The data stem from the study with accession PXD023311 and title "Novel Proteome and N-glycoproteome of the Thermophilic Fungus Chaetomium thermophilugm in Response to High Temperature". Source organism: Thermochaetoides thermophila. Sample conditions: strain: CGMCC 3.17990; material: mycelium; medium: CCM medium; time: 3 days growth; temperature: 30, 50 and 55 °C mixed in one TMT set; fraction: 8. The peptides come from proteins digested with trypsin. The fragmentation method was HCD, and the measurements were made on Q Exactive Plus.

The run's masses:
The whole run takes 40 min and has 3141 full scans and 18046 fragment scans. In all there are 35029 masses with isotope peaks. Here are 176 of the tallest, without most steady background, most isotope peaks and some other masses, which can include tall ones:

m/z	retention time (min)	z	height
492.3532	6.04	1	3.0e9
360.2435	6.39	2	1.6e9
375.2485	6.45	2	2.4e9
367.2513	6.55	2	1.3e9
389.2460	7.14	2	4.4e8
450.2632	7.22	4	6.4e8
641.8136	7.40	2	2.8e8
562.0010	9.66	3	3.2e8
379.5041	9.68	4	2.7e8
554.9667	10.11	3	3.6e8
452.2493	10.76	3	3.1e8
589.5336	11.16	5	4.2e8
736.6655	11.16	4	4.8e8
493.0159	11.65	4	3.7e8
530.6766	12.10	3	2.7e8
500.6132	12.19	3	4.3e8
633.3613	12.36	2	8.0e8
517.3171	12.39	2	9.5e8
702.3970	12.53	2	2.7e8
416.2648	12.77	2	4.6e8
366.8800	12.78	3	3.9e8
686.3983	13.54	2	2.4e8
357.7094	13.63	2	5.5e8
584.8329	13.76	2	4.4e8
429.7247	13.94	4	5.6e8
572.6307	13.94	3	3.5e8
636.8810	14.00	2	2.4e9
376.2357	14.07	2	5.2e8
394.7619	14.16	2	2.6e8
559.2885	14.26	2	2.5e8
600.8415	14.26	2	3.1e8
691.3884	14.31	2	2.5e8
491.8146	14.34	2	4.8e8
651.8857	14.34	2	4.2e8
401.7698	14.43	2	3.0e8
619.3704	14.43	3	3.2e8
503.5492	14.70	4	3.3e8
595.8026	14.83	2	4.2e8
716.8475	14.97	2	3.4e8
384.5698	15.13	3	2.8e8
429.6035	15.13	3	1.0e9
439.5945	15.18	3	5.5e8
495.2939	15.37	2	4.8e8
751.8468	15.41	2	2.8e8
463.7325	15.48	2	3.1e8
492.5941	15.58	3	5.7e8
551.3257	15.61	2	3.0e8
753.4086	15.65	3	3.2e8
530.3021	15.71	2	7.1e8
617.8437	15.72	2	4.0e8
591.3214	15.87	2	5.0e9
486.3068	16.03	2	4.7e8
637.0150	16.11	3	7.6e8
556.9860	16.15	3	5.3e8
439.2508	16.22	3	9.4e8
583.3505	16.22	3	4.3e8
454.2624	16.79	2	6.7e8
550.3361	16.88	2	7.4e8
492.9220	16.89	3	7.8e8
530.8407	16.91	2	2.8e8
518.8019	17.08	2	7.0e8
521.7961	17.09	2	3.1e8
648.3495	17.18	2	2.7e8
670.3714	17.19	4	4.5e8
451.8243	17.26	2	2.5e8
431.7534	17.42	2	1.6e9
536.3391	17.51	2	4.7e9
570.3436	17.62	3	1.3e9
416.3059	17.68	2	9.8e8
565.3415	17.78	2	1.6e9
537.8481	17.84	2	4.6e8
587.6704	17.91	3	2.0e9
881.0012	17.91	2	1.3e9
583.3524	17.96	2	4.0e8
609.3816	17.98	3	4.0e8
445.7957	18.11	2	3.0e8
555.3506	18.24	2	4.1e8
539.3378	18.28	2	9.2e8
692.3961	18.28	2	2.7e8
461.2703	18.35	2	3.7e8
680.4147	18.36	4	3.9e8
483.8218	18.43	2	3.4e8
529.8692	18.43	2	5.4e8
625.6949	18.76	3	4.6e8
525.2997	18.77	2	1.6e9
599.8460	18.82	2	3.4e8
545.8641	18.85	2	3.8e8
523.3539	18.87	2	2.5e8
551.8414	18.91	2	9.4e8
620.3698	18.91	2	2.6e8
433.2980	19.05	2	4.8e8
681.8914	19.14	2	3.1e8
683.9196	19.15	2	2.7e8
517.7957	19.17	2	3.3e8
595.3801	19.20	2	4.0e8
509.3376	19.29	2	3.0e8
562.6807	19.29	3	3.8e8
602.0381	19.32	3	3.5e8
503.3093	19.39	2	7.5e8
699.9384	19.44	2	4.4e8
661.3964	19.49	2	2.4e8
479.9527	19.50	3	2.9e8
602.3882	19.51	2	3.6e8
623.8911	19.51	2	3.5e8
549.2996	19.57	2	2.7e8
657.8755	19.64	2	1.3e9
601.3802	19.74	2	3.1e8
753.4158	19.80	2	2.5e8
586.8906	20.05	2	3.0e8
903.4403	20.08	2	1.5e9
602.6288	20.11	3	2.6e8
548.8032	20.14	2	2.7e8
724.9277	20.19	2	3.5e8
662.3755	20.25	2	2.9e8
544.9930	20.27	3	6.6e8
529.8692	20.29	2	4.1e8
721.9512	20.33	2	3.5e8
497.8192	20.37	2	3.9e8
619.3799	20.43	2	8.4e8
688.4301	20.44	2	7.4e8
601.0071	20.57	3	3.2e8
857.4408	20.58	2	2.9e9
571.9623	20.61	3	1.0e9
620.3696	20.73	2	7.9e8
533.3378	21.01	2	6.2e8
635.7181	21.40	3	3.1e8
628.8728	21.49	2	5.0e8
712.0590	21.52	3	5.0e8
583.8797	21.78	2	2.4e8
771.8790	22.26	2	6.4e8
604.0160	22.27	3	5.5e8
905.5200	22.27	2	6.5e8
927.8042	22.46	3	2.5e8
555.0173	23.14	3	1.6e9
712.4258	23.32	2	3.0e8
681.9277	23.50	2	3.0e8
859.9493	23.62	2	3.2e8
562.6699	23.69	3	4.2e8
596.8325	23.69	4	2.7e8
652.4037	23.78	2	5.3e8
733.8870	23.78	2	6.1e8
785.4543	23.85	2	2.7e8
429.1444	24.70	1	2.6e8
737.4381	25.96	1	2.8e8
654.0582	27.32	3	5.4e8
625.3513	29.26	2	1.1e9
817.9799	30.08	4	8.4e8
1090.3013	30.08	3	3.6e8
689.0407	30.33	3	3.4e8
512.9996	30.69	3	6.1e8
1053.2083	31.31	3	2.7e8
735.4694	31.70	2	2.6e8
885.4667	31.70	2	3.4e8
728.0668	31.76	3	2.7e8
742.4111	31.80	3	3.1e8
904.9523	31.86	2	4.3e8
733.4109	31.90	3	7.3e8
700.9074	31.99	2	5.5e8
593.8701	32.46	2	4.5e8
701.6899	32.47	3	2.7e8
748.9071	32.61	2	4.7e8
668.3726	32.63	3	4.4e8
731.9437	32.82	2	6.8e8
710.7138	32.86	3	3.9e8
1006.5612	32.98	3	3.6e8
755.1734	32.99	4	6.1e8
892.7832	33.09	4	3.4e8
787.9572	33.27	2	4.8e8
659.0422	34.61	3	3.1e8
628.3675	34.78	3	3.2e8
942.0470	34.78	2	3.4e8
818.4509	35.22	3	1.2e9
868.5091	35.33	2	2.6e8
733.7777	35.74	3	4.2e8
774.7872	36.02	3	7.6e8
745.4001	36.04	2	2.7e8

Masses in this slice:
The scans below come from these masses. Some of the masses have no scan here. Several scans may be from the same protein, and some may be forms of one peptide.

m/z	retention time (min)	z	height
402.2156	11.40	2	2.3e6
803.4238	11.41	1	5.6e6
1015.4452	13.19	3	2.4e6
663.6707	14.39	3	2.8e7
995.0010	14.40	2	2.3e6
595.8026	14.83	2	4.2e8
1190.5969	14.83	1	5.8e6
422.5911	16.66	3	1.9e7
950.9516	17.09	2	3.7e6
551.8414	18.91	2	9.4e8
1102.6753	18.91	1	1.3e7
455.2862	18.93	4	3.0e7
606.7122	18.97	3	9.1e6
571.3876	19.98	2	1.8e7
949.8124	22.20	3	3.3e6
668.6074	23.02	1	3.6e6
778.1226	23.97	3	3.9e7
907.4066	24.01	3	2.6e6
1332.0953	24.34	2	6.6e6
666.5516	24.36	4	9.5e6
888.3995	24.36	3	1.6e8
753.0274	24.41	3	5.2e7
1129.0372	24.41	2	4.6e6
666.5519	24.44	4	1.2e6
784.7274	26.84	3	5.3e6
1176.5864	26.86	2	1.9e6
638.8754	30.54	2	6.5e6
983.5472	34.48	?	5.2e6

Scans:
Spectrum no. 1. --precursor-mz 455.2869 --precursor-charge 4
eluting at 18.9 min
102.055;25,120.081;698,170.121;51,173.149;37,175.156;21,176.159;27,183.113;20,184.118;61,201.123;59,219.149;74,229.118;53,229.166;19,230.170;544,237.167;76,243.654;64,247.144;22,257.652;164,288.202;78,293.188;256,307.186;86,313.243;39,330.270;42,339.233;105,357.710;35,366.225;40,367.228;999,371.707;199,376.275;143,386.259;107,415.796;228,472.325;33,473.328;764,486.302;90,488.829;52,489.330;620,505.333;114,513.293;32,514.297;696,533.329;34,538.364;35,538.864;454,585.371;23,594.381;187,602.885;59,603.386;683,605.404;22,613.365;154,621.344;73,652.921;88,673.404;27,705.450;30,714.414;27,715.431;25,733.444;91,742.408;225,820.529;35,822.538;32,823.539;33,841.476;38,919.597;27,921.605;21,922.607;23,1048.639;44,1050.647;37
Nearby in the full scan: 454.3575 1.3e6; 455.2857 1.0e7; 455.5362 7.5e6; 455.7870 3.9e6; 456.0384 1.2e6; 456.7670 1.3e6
Rank 1: [+229.1629]-HFVEVFK[+229.1629]PK[+229.1629], probability 99%
Protein: Lactose permease-like protein (CTHT_0055680, G0SC27, Chaetomium thermophilum)
Peak identities:
376.275,y1
473.328,y2
237.167,y2^2
415.796,y3^2
489.330,y4^2
538.864,y5^2
603.386,y6^2
652.921,y7^2
367.228,b1
184.118,b1^2
514.297,b2
257.652,b2^2
613.365,b3
307.186,b3^2
742.408,b4
371.707,b4^2
841.476,b5
673.404,b7^2
594.381,y6-H2O^2
339.233,a1
486.302,a2
585.371,a3
714.414,a4
201.123,int. VE-CO
219.149,int. FV-CO
229.118,int. VE
247.144,int. FV
505.333,int. FK[+229.1629]
733.444,int. EVFK[+229.1629]
102.055,imm(E)
120.081,imm(F)
230.170,cleaved tag

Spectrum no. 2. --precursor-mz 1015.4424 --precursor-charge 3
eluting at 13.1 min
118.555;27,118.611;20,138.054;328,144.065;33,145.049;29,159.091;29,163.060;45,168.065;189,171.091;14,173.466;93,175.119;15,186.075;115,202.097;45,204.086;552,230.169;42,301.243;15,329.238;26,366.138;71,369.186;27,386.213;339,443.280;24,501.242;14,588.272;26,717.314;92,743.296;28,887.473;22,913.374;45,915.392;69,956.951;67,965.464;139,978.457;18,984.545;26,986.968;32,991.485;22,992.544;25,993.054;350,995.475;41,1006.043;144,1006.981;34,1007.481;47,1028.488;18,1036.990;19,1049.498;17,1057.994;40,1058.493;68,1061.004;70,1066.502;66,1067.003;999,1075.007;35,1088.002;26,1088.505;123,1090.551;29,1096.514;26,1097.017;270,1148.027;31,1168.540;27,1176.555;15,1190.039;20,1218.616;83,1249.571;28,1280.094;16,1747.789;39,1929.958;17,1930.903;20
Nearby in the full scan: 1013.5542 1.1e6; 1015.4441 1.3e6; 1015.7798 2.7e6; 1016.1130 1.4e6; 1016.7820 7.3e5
Rank 1: no peptide assigned

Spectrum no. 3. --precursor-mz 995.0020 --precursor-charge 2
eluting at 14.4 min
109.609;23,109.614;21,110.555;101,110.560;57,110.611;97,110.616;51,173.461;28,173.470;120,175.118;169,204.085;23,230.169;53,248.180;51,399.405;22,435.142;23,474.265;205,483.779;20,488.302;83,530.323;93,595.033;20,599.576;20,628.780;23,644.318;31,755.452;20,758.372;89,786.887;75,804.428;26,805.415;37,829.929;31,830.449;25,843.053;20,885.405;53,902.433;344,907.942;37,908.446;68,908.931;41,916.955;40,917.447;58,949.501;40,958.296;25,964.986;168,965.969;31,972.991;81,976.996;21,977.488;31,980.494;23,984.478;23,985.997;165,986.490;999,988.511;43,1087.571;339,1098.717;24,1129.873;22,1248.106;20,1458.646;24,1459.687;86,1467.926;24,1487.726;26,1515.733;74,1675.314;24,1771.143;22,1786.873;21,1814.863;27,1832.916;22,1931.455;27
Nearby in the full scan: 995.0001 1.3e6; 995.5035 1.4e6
Rank 1: [+229.1629]-GSRPC[+57.0215]DVGGATVEGLER, probability 90%
Protein: ADP-ribosylhydrolase ARH3 (CTHT_0064750, G0SG22, Chaetomium thermophilum)
Peak identities:
175.118,y1
474.265,y4
988.511,y10
1087.571,y11
1459.687,y14
530.323,b3
902.433,b6
644.318,b11^2
1515.733,b13
758.372,b13^2
786.887,b14^2
907.942,b16^2
885.405,b6-NH3
984.478,b7-NH3
985.997,precursor-H2O^2
986.490,precursor-NH3^2
230.169,cleaved tag
908.446,b16^2 13C

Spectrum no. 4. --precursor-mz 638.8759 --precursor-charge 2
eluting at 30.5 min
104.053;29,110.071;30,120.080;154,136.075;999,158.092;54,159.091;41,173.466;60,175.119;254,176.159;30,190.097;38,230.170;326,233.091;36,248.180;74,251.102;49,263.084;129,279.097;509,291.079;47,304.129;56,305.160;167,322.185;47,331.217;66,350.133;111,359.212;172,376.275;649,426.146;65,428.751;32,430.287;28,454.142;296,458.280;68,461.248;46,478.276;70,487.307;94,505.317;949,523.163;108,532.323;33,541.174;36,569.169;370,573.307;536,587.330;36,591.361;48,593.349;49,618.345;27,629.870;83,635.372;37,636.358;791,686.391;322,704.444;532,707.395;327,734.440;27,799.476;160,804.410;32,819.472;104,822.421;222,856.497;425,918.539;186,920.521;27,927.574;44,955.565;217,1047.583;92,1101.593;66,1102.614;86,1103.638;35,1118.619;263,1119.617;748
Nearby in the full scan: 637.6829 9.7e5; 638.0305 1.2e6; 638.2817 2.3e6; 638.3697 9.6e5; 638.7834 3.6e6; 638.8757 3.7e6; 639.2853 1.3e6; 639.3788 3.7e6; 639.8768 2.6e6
Rank 1: [+229.1629]-EVDLIGVFR, probability 99%
Protein: Dehydrogenase-like protein (CTHT_0011480, G0S0W5, Chaetomium thermophilum)
Peak identities:
175.119,y1
322.185,y2
478.276,y4
591.361,y5
704.444,y6
819.472,y7
918.539,y8
359.212,b1
458.280,b2
573.307,b3
686.391,b4
799.476,b5
856.497,b6
955.565,b7
158.092,y1-NH3
305.160,y2-NH3
461.248,y4-NH3
331.217,a1
430.287,a2
927.574,a7
629.870,precursor-H2O^2
120.080,imm(F)
230.170,cleaved tag

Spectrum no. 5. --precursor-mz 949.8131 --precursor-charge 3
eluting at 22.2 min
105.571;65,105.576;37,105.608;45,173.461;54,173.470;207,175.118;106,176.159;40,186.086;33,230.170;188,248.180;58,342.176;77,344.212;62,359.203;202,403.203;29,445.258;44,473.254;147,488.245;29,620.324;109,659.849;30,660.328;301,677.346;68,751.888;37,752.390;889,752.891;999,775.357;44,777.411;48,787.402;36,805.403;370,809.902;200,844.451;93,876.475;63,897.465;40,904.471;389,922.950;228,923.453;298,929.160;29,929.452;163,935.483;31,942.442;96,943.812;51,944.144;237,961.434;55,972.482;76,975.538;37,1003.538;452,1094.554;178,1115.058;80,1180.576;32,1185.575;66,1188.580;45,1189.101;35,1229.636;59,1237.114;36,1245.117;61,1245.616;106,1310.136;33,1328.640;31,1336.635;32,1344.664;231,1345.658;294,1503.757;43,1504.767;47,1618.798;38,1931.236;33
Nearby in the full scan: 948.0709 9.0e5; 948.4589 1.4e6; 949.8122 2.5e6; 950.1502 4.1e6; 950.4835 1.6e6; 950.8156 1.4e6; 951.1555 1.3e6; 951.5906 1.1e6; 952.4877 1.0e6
Rank 1: [+229.1629]-NEFGQVVPEN[+0.9840]GQK[+229.1629]WDATEPSR, probability 99%
Protein: Beta-xylanase (CTHT_0050050, G0SBF1, Chaetomium thermophilum)
Peak identities:
175.118,y1
359.203,y3
488.245,y4
660.328,y6
775.357,y7
961.434,y8
659.849,y9^2
752.390,y11^2
1618.798,y12
809.902,y12^2
922.950,y14^2
972.482,y15^2
344.212,b1
473.254,b2
620.324,b3
677.346,b4
805.403,b5
904.471,b6
1003.538,b7
1229.636,b9
1344.664,b10
1094.554,b15^2
1245.117,b18^2
342.176,y3-NH3
935.483,b13-NH3^2
1328.640,b20-NH3^2
445.258,a2
777.411,a5
876.475,a6
975.538,a7
943.812,precursor-H2O^3
944.144,precursor-NH3^3
186.086,int. GQ
230.170,cleaved tag
752.891,y11^2 13C
923.453,y14^2 13C
1245.616,b18^2 13C
1345.658,b10 13C

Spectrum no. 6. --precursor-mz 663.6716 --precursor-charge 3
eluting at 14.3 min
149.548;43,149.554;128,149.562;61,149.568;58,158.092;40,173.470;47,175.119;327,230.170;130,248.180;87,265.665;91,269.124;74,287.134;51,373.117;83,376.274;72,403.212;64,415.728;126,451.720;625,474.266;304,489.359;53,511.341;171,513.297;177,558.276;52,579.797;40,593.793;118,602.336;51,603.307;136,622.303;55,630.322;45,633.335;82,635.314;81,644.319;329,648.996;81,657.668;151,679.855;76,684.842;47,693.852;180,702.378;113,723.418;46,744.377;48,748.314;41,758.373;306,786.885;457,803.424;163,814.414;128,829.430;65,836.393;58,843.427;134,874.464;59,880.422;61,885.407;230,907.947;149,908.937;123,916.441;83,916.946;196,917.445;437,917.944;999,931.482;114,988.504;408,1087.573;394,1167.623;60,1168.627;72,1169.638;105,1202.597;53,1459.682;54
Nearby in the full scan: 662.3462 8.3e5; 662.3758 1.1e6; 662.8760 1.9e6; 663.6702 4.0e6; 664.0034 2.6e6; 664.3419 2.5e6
The same neutral mass as scan 3, at another charge and at about the same time. Recurring here: scan 3's b13^2, b14^2, b16^2, y1, y4, y10, y11 and y14.
Rank 1: [+229.1629]-GSRPC[+57.0215]DVGGATVEGLER, probability 99%
Protein: ADP-ribosylhydrolase ARH3 (CTHT_0064750, G0SG22, Chaetomium thermophilum)
Peak identities:
175.119,y1
474.266,y4
603.307,y5
702.378,y6
803.424,y7
874.464,y8
931.482,y9
988.504,y10
1087.573,y11
1202.597,y12
1459.682,y14
265.665,b3^2
451.720,b6^2
558.276,b9^2
593.793,b10^2
644.319,b11^2
693.852,b12^2
758.373,b13^2
786.885,b14^2
843.427,b15^2
907.947,b16^2
158.092,y1-NH3
287.134,y2-NH3
513.297,b3-NH3
885.407,b6-NH3
635.314,b11-H2O^2
684.842,b12-H2O^2
657.668,precursor-H2O^3
373.117,int. PC[+57.0215]D
230.170,cleaved tag

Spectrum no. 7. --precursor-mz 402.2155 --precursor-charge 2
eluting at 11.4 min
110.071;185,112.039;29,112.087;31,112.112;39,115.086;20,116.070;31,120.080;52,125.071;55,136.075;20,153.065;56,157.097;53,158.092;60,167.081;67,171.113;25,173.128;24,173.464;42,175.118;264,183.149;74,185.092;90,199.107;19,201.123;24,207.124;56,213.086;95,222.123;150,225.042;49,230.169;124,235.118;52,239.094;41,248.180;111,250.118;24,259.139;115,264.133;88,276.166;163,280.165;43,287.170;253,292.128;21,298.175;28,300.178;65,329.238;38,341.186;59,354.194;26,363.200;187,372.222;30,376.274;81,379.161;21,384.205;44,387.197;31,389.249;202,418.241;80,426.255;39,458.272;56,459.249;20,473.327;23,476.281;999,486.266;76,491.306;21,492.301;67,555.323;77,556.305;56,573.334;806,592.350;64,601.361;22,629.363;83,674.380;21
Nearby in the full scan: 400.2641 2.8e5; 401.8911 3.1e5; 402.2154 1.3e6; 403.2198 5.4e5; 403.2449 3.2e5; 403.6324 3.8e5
Rank 1: [+42.0106]-STPSLTR, probability 99%
Protein: ADP-ribosylhydrolase ARH3 (CTHT_0064750, G0SG22, Chaetomium thermophilum)
Peak identities:
175.118,y1
276.166,y2
389.249,y3
476.281,y4
573.334,y5
287.170,y5^2
674.380,y6
158.092,y1-NH3
259.139,y2-NH3
372.222,y3-NH3
458.272,y4-H2O
555.323,y5-H2O
556.305,y5-NH3
213.086,b2-H2O
157.097,int. PS-CO
167.081,int. PS-H2O
171.113,int. TP-CO
173.128,int. SL-CO
185.092,int. PS
199.107,int. TP
201.123,int. SL
280.165,int. PSL-H2O
298.175,int. PSL
112.087,imm(R-NH3)

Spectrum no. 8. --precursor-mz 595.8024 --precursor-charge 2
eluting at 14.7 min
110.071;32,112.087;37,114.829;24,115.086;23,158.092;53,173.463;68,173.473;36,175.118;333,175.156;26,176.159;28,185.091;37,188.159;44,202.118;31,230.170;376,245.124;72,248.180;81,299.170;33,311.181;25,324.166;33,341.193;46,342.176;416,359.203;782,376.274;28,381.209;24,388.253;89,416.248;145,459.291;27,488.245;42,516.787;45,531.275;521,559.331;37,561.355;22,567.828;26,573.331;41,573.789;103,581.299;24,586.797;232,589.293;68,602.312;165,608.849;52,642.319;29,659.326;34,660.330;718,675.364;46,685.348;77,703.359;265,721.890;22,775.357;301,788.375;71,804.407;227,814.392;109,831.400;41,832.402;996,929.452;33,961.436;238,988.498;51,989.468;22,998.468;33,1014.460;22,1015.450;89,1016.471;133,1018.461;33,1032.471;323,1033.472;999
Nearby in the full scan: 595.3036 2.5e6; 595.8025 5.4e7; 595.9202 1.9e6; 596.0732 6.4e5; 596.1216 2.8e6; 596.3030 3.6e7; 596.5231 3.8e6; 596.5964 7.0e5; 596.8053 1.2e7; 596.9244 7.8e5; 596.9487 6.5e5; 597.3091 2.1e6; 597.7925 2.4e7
Against scan 5, this peptide measures about 1656.83 Da lighter. Recurring here: that scan's y1, y3, y4, y6 and y7.
Rank 1: [+229.1629]-WDATEPSR, probability 99%
Protein: Beta-xylanase (CTHT_0050050, G0SBF1, Chaetomium thermophilum)
Peak identities:
175.118,y1
359.203,y3
488.245,y4
589.293,y5
660.330,y6
775.357,y7
416.248,b1
531.275,b2
602.312,b3
703.359,b4
832.402,b5
929.452,b6
158.092,y1-NH3
245.124,y2-NH3
341.193,y3-H2O
342.176,y3-NH3
642.319,y6-H2O
685.348,b4-H2O
814.392,b5-H2O
998.468,b7-H2O
388.253,a1
675.364,a4
804.407,a5
586.797,precursor-H2O^2
185.091,int. PS
112.087,imm(R-NH3)
230.170,cleaved tag

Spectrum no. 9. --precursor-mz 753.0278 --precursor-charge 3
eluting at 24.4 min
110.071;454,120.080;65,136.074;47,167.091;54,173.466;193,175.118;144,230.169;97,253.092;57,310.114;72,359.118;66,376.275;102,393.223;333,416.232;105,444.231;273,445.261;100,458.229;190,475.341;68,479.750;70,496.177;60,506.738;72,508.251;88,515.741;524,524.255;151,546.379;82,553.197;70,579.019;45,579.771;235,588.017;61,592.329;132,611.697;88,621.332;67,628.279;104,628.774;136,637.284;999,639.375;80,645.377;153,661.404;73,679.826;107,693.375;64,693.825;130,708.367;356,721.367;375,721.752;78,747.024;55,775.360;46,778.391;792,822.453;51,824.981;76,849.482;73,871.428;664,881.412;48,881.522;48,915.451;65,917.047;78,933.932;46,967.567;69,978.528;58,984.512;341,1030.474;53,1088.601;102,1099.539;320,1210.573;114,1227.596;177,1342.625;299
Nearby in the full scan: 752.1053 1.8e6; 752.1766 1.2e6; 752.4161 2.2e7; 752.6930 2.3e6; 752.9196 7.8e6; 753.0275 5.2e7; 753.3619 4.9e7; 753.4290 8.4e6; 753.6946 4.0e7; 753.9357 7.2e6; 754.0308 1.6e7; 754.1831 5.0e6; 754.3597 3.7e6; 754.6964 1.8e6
Rank 1: [+229.1629]-NTFEGHDQDIYSLDFAR, probability 99%
Protein: Putative transcriptional repressor protein (CTHT_0070220, G0SHJ3, Chaetomium thermophilum)
Peak identities:
175.118,y1
393.223,y3
508.251,y4
621.332,y5
708.367,y6
871.428,y7
984.512,y8
1099.539,y9
1227.596,y10
1342.625,y11
445.261,b2
592.329,b3
721.367,b4
778.391,b5
915.451,b6
458.229,b6^2
1030.474,b7
515.741,b7^2
579.771,b8^2
637.284,b9^2
693.825,b10^2
775.360,b11^2
1210.573,y10-NH3
506.738,b7-H2O^2
628.279,b9-H2O^2
628.774,b9-NH3^2
693.375,a4
747.024,precursor-H2O^3
253.092,int. HD
310.114,int. GHD
359.118,int. DQD
496.177,int. HDQD
110.071,imm(H)
120.080,imm(F)
136.074,imm(Y)
230.169,cleaved tag

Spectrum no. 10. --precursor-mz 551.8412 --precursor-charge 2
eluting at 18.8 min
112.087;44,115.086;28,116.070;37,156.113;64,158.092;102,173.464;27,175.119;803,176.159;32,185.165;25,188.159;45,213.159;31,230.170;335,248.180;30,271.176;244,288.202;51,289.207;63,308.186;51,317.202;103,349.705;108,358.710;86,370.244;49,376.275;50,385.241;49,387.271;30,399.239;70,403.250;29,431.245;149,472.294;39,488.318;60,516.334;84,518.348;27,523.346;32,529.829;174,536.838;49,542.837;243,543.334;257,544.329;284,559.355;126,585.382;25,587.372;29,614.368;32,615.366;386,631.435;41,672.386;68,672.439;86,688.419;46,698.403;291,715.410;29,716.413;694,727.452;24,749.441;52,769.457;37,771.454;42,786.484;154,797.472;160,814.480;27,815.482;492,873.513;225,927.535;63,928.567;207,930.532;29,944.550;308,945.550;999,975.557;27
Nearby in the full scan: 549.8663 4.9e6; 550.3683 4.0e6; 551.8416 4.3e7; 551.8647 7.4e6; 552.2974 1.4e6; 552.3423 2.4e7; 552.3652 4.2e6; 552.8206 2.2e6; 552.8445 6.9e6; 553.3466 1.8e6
Rank 1: [+229.1629]-SNLATVLR, probability 99%
Protein: Beta-xylanase (CTHT_0050050, G0SBF1, Chaetomium thermophilum)
Peak identities:
175.119,y1
288.202,y2
387.271,y3
488.318,y4
559.355,y5
672.439,y6
786.484,y7
317.202,b1
431.245,b2
544.329,b3
615.366,b4
716.413,b5
815.482,b6
928.567,b7
158.092,y1-NH3
271.176,y2-NH3
370.244,y3-NH3
769.457,y7-NH3
698.403,b5-H2O
797.472,b6-H2O
289.207,a1
403.250,a2
516.334,a3
587.372,a4
688.419,a5
542.837,precursor-H2O^2
543.334,precursor-NH3^2
185.165,int. VL-CO
213.159,int. VL
385.241,int. LATV
112.087,imm(R-NH3)
230.170,cleaved tag

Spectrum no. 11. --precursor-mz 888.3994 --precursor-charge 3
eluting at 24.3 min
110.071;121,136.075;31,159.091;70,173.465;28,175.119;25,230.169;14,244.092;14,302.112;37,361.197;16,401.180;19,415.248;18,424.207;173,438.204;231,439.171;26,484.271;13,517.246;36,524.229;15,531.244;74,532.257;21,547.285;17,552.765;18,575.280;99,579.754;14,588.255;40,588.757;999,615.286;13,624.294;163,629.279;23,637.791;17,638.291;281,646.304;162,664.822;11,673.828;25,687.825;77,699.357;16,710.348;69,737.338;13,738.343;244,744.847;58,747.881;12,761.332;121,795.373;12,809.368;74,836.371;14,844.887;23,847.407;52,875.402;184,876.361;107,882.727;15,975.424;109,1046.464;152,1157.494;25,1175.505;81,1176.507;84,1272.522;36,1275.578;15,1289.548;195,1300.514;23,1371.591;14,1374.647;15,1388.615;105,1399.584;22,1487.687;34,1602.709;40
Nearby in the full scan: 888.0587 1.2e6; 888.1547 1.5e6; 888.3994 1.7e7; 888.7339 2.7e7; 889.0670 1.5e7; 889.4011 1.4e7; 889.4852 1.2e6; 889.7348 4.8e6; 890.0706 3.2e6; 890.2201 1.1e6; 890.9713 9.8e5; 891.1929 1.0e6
Rank 1: [+229.1629]-GQC[+57.0215]YHWDVVNEAVDDNGNWR, probability 99%
Protein: Beta-xylanase (CTHT_0050050, G0SBF1, Chaetomium thermophilum)
Peak identities:
175.119,y1
361.197,y2
532.257,y4
646.304,y5
761.332,y6
876.361,y7
975.424,y8
1046.464,y9
1175.505,y10
588.255,y10^2
1289.548,y11
1388.615,y12
1487.687,y13
1602.709,y14
415.248,b2
575.280,b3
738.343,b4
875.402,b5
438.204,b5^2
531.244,b6^2
1176.507,b7
588.757,b7^2
1275.578,b8
638.291,b8^2
1374.647,b9
687.825,b9^2
744.847,b10^2
809.368,b11^2
844.887,b12^2
629.279,y5-NH3
1157.494,y10-H2O
1272.522,y11-NH3
1371.591,y12-NH3
579.754,b7-H2O^2
836.371,b12-NH3^2
547.285,a3
710.348,a4
847.407,a5
882.727,precursor-NH3^3
244.092,int. NE
302.112,int. WD
401.180,int. WDV
439.171,int. HWD
110.071,imm(H)
136.075,imm(Y)
159.091,imm(W)
230.169,cleaved tag

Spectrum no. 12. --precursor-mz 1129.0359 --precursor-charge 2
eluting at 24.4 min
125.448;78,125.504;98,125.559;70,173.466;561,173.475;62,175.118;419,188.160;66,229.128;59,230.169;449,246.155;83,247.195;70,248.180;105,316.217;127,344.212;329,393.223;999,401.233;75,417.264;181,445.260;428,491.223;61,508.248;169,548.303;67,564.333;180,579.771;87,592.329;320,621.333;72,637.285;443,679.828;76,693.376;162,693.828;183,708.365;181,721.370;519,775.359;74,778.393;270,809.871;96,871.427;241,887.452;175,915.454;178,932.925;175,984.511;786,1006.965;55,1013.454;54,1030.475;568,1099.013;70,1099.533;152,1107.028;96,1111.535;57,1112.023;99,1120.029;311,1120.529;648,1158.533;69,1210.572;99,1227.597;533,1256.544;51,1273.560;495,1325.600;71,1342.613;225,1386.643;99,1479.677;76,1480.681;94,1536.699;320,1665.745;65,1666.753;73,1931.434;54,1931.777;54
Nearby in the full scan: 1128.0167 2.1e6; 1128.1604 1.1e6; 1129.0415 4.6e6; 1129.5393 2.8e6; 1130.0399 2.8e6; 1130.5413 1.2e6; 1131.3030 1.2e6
The same neutral mass as scan 9, at another charge and at about the same time. Shared peaks include scan 9's y4, y5, y6, y7, y8, y9, y10 and y11.
Rank 1: [+229.1629]-NTFEGHDQDIYSLDFAR, probability 99%
Protein: Putative transcriptional repressor protein (CTHT_0070220, G0SHJ3, Chaetomium thermophilum)
Peak identities:
175.118,y1
246.155,y2
393.223,y3
508.248,y4
621.333,y5
708.365,y6
871.427,y7
984.511,y8
1099.533,y9
1227.597,y10
1342.613,y11
1479.677,y12
1536.699,y13
1665.745,y14
344.212,b1
445.260,b2
592.329,b3
721.370,b4
778.393,b5
915.454,b6
1030.475,b7
1158.533,b8
579.771,b8^2
1273.560,b9
637.285,b9^2
1386.643,b10
693.828,b10^2
775.359,b11^2
932.925,b14^2
229.128,y2-NH3
491.223,y4-NH3
1210.572,y10-NH3
1325.600,y11-NH3
1013.454,b7-NH3
1256.544,b9-NH3
809.871,b12-H2O^2
316.217,a1
417.264,a2
564.333,a3
693.376,a4
887.452,a6
1120.029,precursor-H2O^2
1120.529,precursor-NH3^2
230.169,cleaved tag
1480.681,y12 13C
1666.753,y14 13C

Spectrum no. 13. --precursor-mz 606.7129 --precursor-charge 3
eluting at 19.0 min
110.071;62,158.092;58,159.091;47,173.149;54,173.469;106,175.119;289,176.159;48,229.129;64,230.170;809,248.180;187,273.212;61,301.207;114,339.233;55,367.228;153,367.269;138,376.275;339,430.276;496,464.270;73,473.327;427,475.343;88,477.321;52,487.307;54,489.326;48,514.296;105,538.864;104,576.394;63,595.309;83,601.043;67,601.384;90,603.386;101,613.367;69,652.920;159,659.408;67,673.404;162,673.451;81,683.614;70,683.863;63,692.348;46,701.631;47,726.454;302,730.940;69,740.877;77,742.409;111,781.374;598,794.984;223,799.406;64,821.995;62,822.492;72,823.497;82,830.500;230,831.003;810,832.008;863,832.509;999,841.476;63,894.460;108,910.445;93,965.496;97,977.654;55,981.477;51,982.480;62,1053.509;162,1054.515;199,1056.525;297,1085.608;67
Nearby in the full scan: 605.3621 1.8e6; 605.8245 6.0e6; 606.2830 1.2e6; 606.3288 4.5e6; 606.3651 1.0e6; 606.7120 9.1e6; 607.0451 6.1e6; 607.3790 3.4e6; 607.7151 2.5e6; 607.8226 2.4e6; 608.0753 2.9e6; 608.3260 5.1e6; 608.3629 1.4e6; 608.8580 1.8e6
The same neutral mass as scan 1, in a different charge state and at about the same time. Shared peaks include scan 1's b5, b7^2, y1, y2, y4^2, y5^2, y6^2 and y7^2.
Rank 1: [+229.1629]-HFVEVFK[+229.1629]PK[+229.1629], probability 99%
Protein: Lactose permease-like protein (CTHT_0055680, G0SC27, Chaetomium thermophilum)
Peak identities:
376.275,y1
473.327,y2
977.654,y4
489.326,y4^2
538.864,y5^2
603.386,y6^2
652.920,y7^2
726.454,y8^2
367.228,b1
514.296,b2
613.367,b3
742.409,b4
841.476,b5
673.404,b7^2
339.233,a1
110.071,imm(H)
230.170,cleaved tag
Probably co-isolated: [+229.1629]-AYMADIAAR, 2+, precursor 605.82. Ions: y1 175.119, y4 430.276, b2 464.270, b3 595.309, b5 781.374, b6 894.460, y8 910.445, b7 965.496

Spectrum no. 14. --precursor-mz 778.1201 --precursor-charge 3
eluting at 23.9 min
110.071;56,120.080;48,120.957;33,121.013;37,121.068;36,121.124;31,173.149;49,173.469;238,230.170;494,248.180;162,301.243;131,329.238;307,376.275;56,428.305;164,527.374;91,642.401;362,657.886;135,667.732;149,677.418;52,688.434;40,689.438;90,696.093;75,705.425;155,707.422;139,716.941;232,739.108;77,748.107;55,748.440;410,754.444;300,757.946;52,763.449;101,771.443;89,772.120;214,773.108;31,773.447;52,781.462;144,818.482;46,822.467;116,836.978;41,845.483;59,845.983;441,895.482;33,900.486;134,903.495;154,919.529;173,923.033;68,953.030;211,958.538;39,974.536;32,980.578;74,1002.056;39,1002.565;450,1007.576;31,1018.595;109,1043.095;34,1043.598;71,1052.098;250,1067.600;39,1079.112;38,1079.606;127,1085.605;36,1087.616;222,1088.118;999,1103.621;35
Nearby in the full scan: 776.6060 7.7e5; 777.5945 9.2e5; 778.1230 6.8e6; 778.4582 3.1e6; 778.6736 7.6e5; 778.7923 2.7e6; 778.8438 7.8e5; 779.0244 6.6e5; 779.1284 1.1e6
Rank 1: [+229.1629]-VVVDEEGK[+229.1629]VTEK[+229.1629]LEA, probability 99%
Protein: Lactose permease-like protein (CTHT_0055680, G0SC27, Chaetomium thermophilum)
Peak identities:
689.438,y4
818.482,y5
919.529,y6
1018.595,y7
688.434,y8^2
716.941,y9^2
781.462,y10^2
845.983,y11^2
903.495,y12^2
953.030,y13^2
1002.565,y14^2
329.238,b1
428.305,b2
527.374,b3
642.401,b4
771.443,b5
900.486,b6
657.886,b8^2
707.422,b9^2
757.946,b10^2
822.467,b11^2
836.978,y11-H2O^2
301.243,a1
772.120,precursor-H2O^3
230.170,cleaved tag

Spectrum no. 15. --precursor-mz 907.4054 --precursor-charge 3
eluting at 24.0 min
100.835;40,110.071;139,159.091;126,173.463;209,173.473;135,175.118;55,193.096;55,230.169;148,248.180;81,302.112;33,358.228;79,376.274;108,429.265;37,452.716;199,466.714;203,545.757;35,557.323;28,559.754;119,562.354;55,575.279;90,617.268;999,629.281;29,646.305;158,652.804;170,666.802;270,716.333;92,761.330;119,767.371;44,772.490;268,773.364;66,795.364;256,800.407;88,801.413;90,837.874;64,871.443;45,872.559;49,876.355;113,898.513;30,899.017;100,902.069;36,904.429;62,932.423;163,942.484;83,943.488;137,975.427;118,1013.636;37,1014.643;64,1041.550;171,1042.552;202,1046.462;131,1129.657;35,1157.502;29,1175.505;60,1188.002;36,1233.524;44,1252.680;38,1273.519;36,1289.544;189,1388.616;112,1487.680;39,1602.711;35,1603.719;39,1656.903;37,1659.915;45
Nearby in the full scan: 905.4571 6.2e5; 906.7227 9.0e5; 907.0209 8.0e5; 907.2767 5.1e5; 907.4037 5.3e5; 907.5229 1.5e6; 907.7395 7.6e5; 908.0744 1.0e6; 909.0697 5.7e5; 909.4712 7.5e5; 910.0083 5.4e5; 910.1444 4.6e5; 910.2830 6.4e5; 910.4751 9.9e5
Rank 1: [+229.1629]-GQC[+57.0215]YH[+57.0215]WDVVNEAVDDNGNWR, probability 30%
Protein: Beta-xylanase (CTHT_0050050, G0SBF1, Chaetomium thermophilum), if the peptide is right
Peak identities:
175.118,y1
646.305,y5
761.330,y6
876.355,y7
975.427,y8
1046.462,y9
1175.505,y10
1289.544,y11
1388.616,y12
1487.680,y13
1602.711,y14
575.279,b3
932.423,b5
466.714,b5^2
559.754,b6^2
1233.524,b7
617.268,b7^2
666.802,b8^2
716.333,b9^2
773.364,b10^2
837.874,b11^2
629.281,y5-NH3
1157.502,y10-H2O
904.429,a5
302.112,int. WD
110.071,imm(H)
159.091,imm(W)
230.169,cleaved tag
1603.719,y14 13C

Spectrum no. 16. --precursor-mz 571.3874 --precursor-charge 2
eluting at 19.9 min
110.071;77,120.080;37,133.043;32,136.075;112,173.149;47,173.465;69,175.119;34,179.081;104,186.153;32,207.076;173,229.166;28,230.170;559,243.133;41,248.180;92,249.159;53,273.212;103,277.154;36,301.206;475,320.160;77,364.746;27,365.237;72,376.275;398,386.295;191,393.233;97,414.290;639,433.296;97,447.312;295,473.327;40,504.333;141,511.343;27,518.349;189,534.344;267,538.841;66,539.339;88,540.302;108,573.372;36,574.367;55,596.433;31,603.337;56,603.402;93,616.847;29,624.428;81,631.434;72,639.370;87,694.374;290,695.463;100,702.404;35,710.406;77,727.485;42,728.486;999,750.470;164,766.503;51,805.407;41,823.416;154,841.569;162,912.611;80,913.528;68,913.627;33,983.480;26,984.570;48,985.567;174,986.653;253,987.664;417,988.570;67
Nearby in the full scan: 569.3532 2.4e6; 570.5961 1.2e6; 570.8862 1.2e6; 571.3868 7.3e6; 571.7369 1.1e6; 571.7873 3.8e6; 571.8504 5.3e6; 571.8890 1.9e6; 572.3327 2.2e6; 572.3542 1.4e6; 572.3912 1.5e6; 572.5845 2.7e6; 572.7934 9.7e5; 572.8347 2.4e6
Rank 1: [+229.1629]-ALPLAAK[+229.1629], probability 99%
Protein: ADP-ribosylhydrolase ARH3 (CTHT_0064750, G0SG22, Chaetomium thermophilum)
Peak identities:
376.275,y1
447.312,y2
518.349,y3
631.434,y4
728.486,y5
364.746,y5^2
841.569,y6
301.206,b1
414.290,b2
511.343,b3
624.428,b4
695.463,b5
766.503,b6
273.212,a1
386.295,a2
596.433,a4
230.170,cleaved tag

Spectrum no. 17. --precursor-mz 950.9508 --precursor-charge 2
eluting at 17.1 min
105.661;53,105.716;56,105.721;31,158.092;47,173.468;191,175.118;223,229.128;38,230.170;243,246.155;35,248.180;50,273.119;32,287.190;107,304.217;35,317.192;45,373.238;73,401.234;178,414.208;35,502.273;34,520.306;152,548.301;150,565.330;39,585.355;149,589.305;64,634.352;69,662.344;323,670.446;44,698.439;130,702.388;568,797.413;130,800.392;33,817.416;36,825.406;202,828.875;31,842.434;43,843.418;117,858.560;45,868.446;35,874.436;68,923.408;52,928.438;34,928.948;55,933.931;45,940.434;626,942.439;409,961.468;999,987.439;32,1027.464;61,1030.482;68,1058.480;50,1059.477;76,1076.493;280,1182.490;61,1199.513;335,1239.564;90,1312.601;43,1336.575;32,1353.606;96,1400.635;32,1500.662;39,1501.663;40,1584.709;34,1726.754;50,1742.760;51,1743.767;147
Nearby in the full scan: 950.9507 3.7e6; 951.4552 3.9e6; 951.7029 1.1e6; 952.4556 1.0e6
Rank 1: [+229.1629]-GNFNYN[+0.9840]SGDISANAAR, probability 99%
Protein: Beta-xylanase (CTHT_0050050, G0SBF1, Chaetomium thermophilum)
Peak identities:
175.118,y1
246.155,y2
317.192,y3
502.273,y5
589.305,y6
702.388,y7
817.416,y8
874.436,y9
961.468,y10
1076.493,y11
1239.564,y12
1353.606,y13
1500.662,y14
287.190,b1
401.234,b2
548.301,b3
662.344,b4
825.406,b5
940.434,b6
1027.464,b7
1199.513,b9
1312.601,b10
1584.709,b13
158.092,y1-NH3
229.128,y2-NH3
414.208,y4-NH3
800.392,y8-NH3
1058.480,y11-H2O
1059.477,y11-NH3
1336.575,y13-NH3
923.408,b6-NH3
1182.490,b9-NH3
373.238,a2
520.306,a3
634.352,a4
797.413,a5
942.439,precursor-NH3^2
273.119,int. SAN
230.170,cleaved tag
1501.663,y14 13C

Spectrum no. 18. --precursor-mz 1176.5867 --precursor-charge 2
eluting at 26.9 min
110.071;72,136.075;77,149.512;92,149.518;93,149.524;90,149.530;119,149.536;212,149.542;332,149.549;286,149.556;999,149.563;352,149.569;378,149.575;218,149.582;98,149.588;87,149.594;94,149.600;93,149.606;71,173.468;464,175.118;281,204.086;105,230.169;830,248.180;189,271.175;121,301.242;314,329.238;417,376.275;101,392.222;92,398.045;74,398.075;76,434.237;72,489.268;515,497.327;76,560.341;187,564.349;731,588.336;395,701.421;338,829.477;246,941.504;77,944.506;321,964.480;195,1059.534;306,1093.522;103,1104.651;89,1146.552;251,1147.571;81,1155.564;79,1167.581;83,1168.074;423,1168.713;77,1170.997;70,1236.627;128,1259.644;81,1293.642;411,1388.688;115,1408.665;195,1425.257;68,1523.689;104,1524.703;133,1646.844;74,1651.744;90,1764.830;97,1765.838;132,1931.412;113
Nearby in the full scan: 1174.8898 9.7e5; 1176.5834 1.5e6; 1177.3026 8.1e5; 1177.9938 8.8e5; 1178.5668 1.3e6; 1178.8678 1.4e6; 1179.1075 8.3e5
Rank 1: [+229.1629]-VC[+57.0215]VLQDDSIENNGDLYIR, probability 99%
Protein: Putative transcriptional repressor protein (CTHT_0070220, G0SHJ3, Chaetomium thermophilum)
Peak identities:
175.118,y1
564.349,y4
964.480,y8
1093.522,y9
1293.642,y11
1408.665,y12
1523.689,y13
1651.744,y14
1764.830,y15
329.238,b1
489.268,b2
588.336,b3
701.421,b4
829.477,b5
944.506,b6
1059.534,b7
1146.552,b8
1259.644,b9
1388.688,b10
271.175,y2-NH3
434.237,y3-NH3
301.242,a1
560.341,a3
1167.581,precursor-H2O^2
1168.074,precursor-NH3^2
136.075,imm(Y)
230.169,cleaved tag
1524.703,y13 13C
1765.838,y15 13C

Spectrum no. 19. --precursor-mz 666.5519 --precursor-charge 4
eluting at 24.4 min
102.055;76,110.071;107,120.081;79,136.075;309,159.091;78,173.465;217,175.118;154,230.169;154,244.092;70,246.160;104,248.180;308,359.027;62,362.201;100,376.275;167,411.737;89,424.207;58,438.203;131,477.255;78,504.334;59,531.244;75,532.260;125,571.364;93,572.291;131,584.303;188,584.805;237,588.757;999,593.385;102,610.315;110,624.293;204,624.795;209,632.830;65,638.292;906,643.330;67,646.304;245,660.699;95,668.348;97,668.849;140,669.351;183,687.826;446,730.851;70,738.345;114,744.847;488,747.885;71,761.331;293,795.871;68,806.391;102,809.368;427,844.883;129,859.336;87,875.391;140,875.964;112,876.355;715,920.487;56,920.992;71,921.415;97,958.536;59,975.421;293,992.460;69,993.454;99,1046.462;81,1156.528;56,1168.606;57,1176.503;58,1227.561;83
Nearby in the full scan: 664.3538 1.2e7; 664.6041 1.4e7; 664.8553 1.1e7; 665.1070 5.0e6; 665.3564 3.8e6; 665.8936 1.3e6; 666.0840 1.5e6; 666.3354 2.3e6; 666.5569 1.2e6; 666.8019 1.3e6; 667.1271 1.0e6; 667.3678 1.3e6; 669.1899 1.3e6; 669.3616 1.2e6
Same neutral mass as scan 11, at another charge and at about the same time. The peaks in common include scan 11's b12^2, y1, y4, y5, y6, y7, y8 and y9.
Rank 1: [+229.1629]-GQC[+57.0215]YHWDVVNEAVDDNGNWR, probability 99%
Protein: Beta-xylanase (CTHT_0050050, G0SBF1, Chaetomium thermophilum)
Peak identities:
175.118,y1
532.260,y4
646.304,y5
761.331,y6
876.355,y7
975.421,y8
1046.462,y9
738.345,b4
438.203,b5^2
531.244,b6^2
1176.503,b7
588.757,b7^2
638.292,b8^2
687.826,b9^2
744.847,b10^2
809.368,b11^2
844.883,b12^2
859.336,y7-NH3
244.092,int. NE
102.055,imm(E)
110.071,imm(H)
136.075,imm(Y)
159.091,imm(W)
230.169,cleaved tag

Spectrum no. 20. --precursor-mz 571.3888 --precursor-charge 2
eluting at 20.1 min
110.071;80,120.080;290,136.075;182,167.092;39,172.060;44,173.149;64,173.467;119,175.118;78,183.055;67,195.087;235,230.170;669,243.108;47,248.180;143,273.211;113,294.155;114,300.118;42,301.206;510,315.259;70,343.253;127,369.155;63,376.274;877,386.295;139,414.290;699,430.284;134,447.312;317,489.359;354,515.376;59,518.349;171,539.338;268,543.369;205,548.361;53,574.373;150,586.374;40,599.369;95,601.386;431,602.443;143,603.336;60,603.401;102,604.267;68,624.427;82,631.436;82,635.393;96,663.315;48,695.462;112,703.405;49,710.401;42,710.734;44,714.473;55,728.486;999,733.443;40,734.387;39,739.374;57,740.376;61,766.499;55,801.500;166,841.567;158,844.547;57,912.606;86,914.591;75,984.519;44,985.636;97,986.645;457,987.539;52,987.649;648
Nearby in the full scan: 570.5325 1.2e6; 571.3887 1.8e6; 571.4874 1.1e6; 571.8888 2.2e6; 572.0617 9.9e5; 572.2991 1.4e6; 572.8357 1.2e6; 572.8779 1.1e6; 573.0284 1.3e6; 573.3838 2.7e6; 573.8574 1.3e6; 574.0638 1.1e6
Same precursor as scan 16 and at about the same time. Recurring here: scan 16's b5, b6, y1, y2, y3, y4, y5 and y6.
Rank 1: [+229.1629]-ALPLAAK[+229.1629], probability 99%
Protein: ADP-ribosylhydrolase ARH3 (CTHT_0064750, G0SG22, Chaetomium thermophilum)
Peak identities:
376.274,y1
447.312,y2
518.349,y3
631.436,y4
728.486,y5
841.567,y6
301.206,b1
414.290,b2
624.427,b4
695.462,b5
766.499,b6
430.284,y2-NH3
273.211,a1
386.295,a2
230.170,cleaved tag

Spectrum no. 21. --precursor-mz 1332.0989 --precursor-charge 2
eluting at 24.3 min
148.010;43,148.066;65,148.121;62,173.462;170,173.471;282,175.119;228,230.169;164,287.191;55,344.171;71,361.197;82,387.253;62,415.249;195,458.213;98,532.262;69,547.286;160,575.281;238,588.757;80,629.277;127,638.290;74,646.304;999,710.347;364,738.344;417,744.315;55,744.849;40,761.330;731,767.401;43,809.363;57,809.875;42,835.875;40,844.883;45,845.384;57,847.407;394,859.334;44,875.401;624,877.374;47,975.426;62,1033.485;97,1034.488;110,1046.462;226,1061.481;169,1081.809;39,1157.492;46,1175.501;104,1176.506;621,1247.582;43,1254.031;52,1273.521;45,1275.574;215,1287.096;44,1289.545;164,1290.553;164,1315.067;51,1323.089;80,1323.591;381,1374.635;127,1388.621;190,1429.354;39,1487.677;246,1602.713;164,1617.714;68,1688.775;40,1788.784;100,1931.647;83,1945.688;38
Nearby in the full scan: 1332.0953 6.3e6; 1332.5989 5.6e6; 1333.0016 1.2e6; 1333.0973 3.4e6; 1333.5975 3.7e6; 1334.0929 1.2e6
The same neutral mass as scan 19, in a different charge state and at about the same time. Recurring here: scan 19's b11^2, b12^2, y1, y4, y5, y6, y8 and y9.
Rank 1: [+229.1629]-GQC[+57.0215]YHWDVVNEAVDDNGNWR, probability 99%
Protein: Beta-xylanase (CTHT_0050050, G0SBF1, Chaetomium thermophilum)
Peak identities:
175.119,y1
361.197,y2
532.262,y4
646.304,y5
761.330,y6
975.426,y8
1046.462,y9
1175.501,y10
1289.545,y11
1388.621,y12
1487.677,y13
1602.713,y14
1788.784,y15
287.191,b1
415.249,b2
575.281,b3
738.344,b4
875.401,b5
1061.481,b6
1176.506,b7
1275.574,b8
1374.635,b9
744.849,b10^2
1617.714,b11
809.363,b11^2
1688.775,b12
844.883,b12^2
344.171,y2-NH3
458.213,y3-NH3
629.277,y5-NH3
859.334,y7-NH3
1157.492,y10-H2O
835.875,b12-H2O^2
387.253,a2
547.286,a3
710.347,a4
847.407,a5
1033.485,a6
1247.582,a8
1323.089,precursor-H2O^2
1323.591,precursor-NH3^2
230.169,cleaved tag
845.384,b12^2 13C
1034.488,a6 13C
1290.553,y11 13C

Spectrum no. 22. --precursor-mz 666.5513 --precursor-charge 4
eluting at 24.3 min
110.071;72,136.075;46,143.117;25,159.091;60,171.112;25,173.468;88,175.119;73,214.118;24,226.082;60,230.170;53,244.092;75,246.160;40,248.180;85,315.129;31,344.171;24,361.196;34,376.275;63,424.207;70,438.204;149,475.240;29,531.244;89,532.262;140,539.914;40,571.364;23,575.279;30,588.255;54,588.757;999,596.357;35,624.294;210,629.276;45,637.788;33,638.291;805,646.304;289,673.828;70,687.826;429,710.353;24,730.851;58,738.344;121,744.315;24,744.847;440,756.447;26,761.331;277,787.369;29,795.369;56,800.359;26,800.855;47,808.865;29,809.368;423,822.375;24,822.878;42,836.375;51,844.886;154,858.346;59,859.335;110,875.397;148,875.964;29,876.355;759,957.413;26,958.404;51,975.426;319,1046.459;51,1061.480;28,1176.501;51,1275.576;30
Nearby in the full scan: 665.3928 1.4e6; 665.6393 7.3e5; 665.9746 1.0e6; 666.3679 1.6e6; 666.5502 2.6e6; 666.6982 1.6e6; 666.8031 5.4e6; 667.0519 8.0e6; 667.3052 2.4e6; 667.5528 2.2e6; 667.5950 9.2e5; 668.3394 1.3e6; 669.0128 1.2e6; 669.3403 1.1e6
Same neutral mass as scan 11, in a different charge state and at about the same time. Recurring here: that scan's y2, y4, y5, y6, y7, y8, y9 and y10^2.
Rank 1: [+229.1629]-GQC[+57.0215]YHWDVVNEAVDDNGNWR, probability 99%
Protein: Beta-xylanase (CTHT_0050050, G0SBF1, Chaetomium thermophilum)
Peak identities:
175.119,y1
361.196,y2
475.240,y3
532.262,y4
646.304,y5
761.331,y6
876.355,y7
975.426,y8
1046.459,y9
588.255,y10^2
575.279,b3
738.344,b4
875.397,b5
438.204,b5^2
1061.480,b6
531.244,b6^2
1176.501,b7
588.757,b7^2
1275.576,b8
638.291,b8^2
687.826,b9^2
744.847,b10^2
809.368,b11^2
844.886,b12^2
344.171,y2-NH3
629.276,y5-NH3
858.346,y7-H2O
859.335,y7-NH3
957.413,y8-H2O
958.404,y8-NH3
800.359,b11-H2O^2
800.855,b11-NH3^2
836.375,b12-NH3^2
710.353,a4
143.117,int. AV-CO
171.112,int. AV
214.118,int. VN
226.082,int. NE-H2O
244.092,int. NE
315.129,int. NEA
110.071,imm(H)
136.075,imm(Y)
159.091,imm(W)
230.170,cleaved tag

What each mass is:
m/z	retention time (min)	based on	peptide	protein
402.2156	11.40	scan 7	[+42.0106]-STPSLTR	ADP-ribosylhydrolase ARH3 (G0SG22)
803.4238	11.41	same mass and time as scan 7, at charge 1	[+42.0106]-STPSLTR	ADP-ribosylhydrolase ARH3 (G0SG22)
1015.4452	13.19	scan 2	not assigned	-
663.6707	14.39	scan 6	[+229.1629]-GSRPC[+57.0215]DVGGATVEGLER	ADP-ribosylhydrolase ARH3 (G0SG22)
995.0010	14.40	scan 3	[+229.1629]-GSRPC[+57.0215]DVGGATVEGLER	ADP-ribosylhydrolase ARH3 (G0SG22)
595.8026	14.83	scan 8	[+229.1629]-WDATEPSR	Beta-xylanase (G0SBF1)
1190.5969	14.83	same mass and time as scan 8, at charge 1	[+229.1629]-WDATEPSR	Beta-xylanase (G0SBF1)
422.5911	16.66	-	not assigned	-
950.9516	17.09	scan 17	[+229.1629]-GNFNYN[+0.9840]SGDISANAAR	Beta-xylanase (G0SBF1)
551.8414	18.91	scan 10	[+229.1629]-SNLATVLR	Beta-xylanase (G0SBF1)
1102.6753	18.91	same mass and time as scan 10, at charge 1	[+229.1629]-SNLATVLR	Beta-xylanase (G0SBF1)
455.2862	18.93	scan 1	[+229.1629]-HFVEVFK[+229.1629]PK[+229.1629]	Lactose permease-like protein (G0SC27)
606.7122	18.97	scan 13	[+229.1629]-HFVEVFK[+229.1629]PK[+229.1629]	Lactose permease-like protein (G0SC27)
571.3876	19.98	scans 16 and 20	[+229.1629]-ALPLAAK[+229.1629]	ADP-ribosylhydrolase ARH3 (G0SG22)
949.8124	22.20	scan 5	[+229.1629]-NEFGQVVPEN[+0.9840]GQK[+229.1629]WDATEPSR	Beta-xylanase (G0SBF1)
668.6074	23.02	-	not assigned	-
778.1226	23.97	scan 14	[+229.1629]-VVVDEEGK[+229.1629]VTEK[+229.1629]LEA	Lactose permease-like protein (G0SC27)
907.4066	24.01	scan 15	[+229.1629]-GQC[+57.0215]YH[+57.0215]WDVVNEAVDDNGNWR (only a guess)	Beta-xylanase (G0SBF1), if the peptide is right
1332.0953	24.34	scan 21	[+229.1629]-GQC[+57.0215]YHWDVVNEAVDDNGNWR	Beta-xylanase (G0SBF1)
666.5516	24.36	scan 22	[+229.1629]-GQC[+57.0215]YHWDVVNEAVDDNGNWR	Beta-xylanase (G0SBF1)
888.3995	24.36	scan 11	[+229.1629]-GQC[+57.0215]YHWDVVNEAVDDNGNWR	Beta-xylanase (G0SBF1)
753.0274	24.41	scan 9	[+229.1629]-NTFEGHDQDIYSLDFAR	Putative transcriptional repressor protein (G0SHJ3)
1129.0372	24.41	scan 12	[+229.1629]-NTFEGHDQDIYSLDFAR	Putative transcriptional repressor protein (G0SHJ3)
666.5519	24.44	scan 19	[+229.1629]-GQC[+57.0215]YHWDVVNEAVDDNGNWR	Beta-xylanase (G0SBF1)
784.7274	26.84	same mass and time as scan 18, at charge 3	[+229.1629]-VC[+57.0215]VLQDDSIENNGDLYIR	Putative transcriptional repressor protein (G0SHJ3)
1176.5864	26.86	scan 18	[+229.1629]-VC[+57.0215]VLQDDSIENNGDLYIR	Putative transcriptional repressor protein (G0SHJ3)
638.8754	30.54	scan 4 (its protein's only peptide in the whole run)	[+229.1629]-EVDLIGVFR	Dehydrogenase-like protein (G0S0W5) (rests on one peptide)
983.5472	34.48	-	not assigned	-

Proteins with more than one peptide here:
- Scans 1, 13 and 14: 2 peptides of Lactose permease-like protein (CTHT_0055680, G0SC27, Chaetomium thermophilum). These scans cover residues 94-102 and 536-550 of its 550 residues.
- Scans 3, 6, 7, 16 and 20: 3 peptides of ADP-ribosylhydrolase ARH3 (CTHT_0064750, G0SG22, Chaetomium thermophilum). These scans cover residues 2-8, 113-129 and 271-277 of its 356 residues.
- Scans 5, 8, 10, 11, 17, 19, 21 and 22: 5 peptides of Beta-xylanase (CTHT_0050050, G0SBF1, Chaetomium thermophilum). These scans cover residues 56-92, 140-159 and 237-244 of its 628 residues. Scan 15 may belong here too.
- Scans 9, 12 and 18: 2 peptides of Putative transcriptional repressor protein (CTHT_0070220, G0SHJ3, Chaetomium thermophilum). These scans cover residues 347-364 and 396-412 of its 624 residues.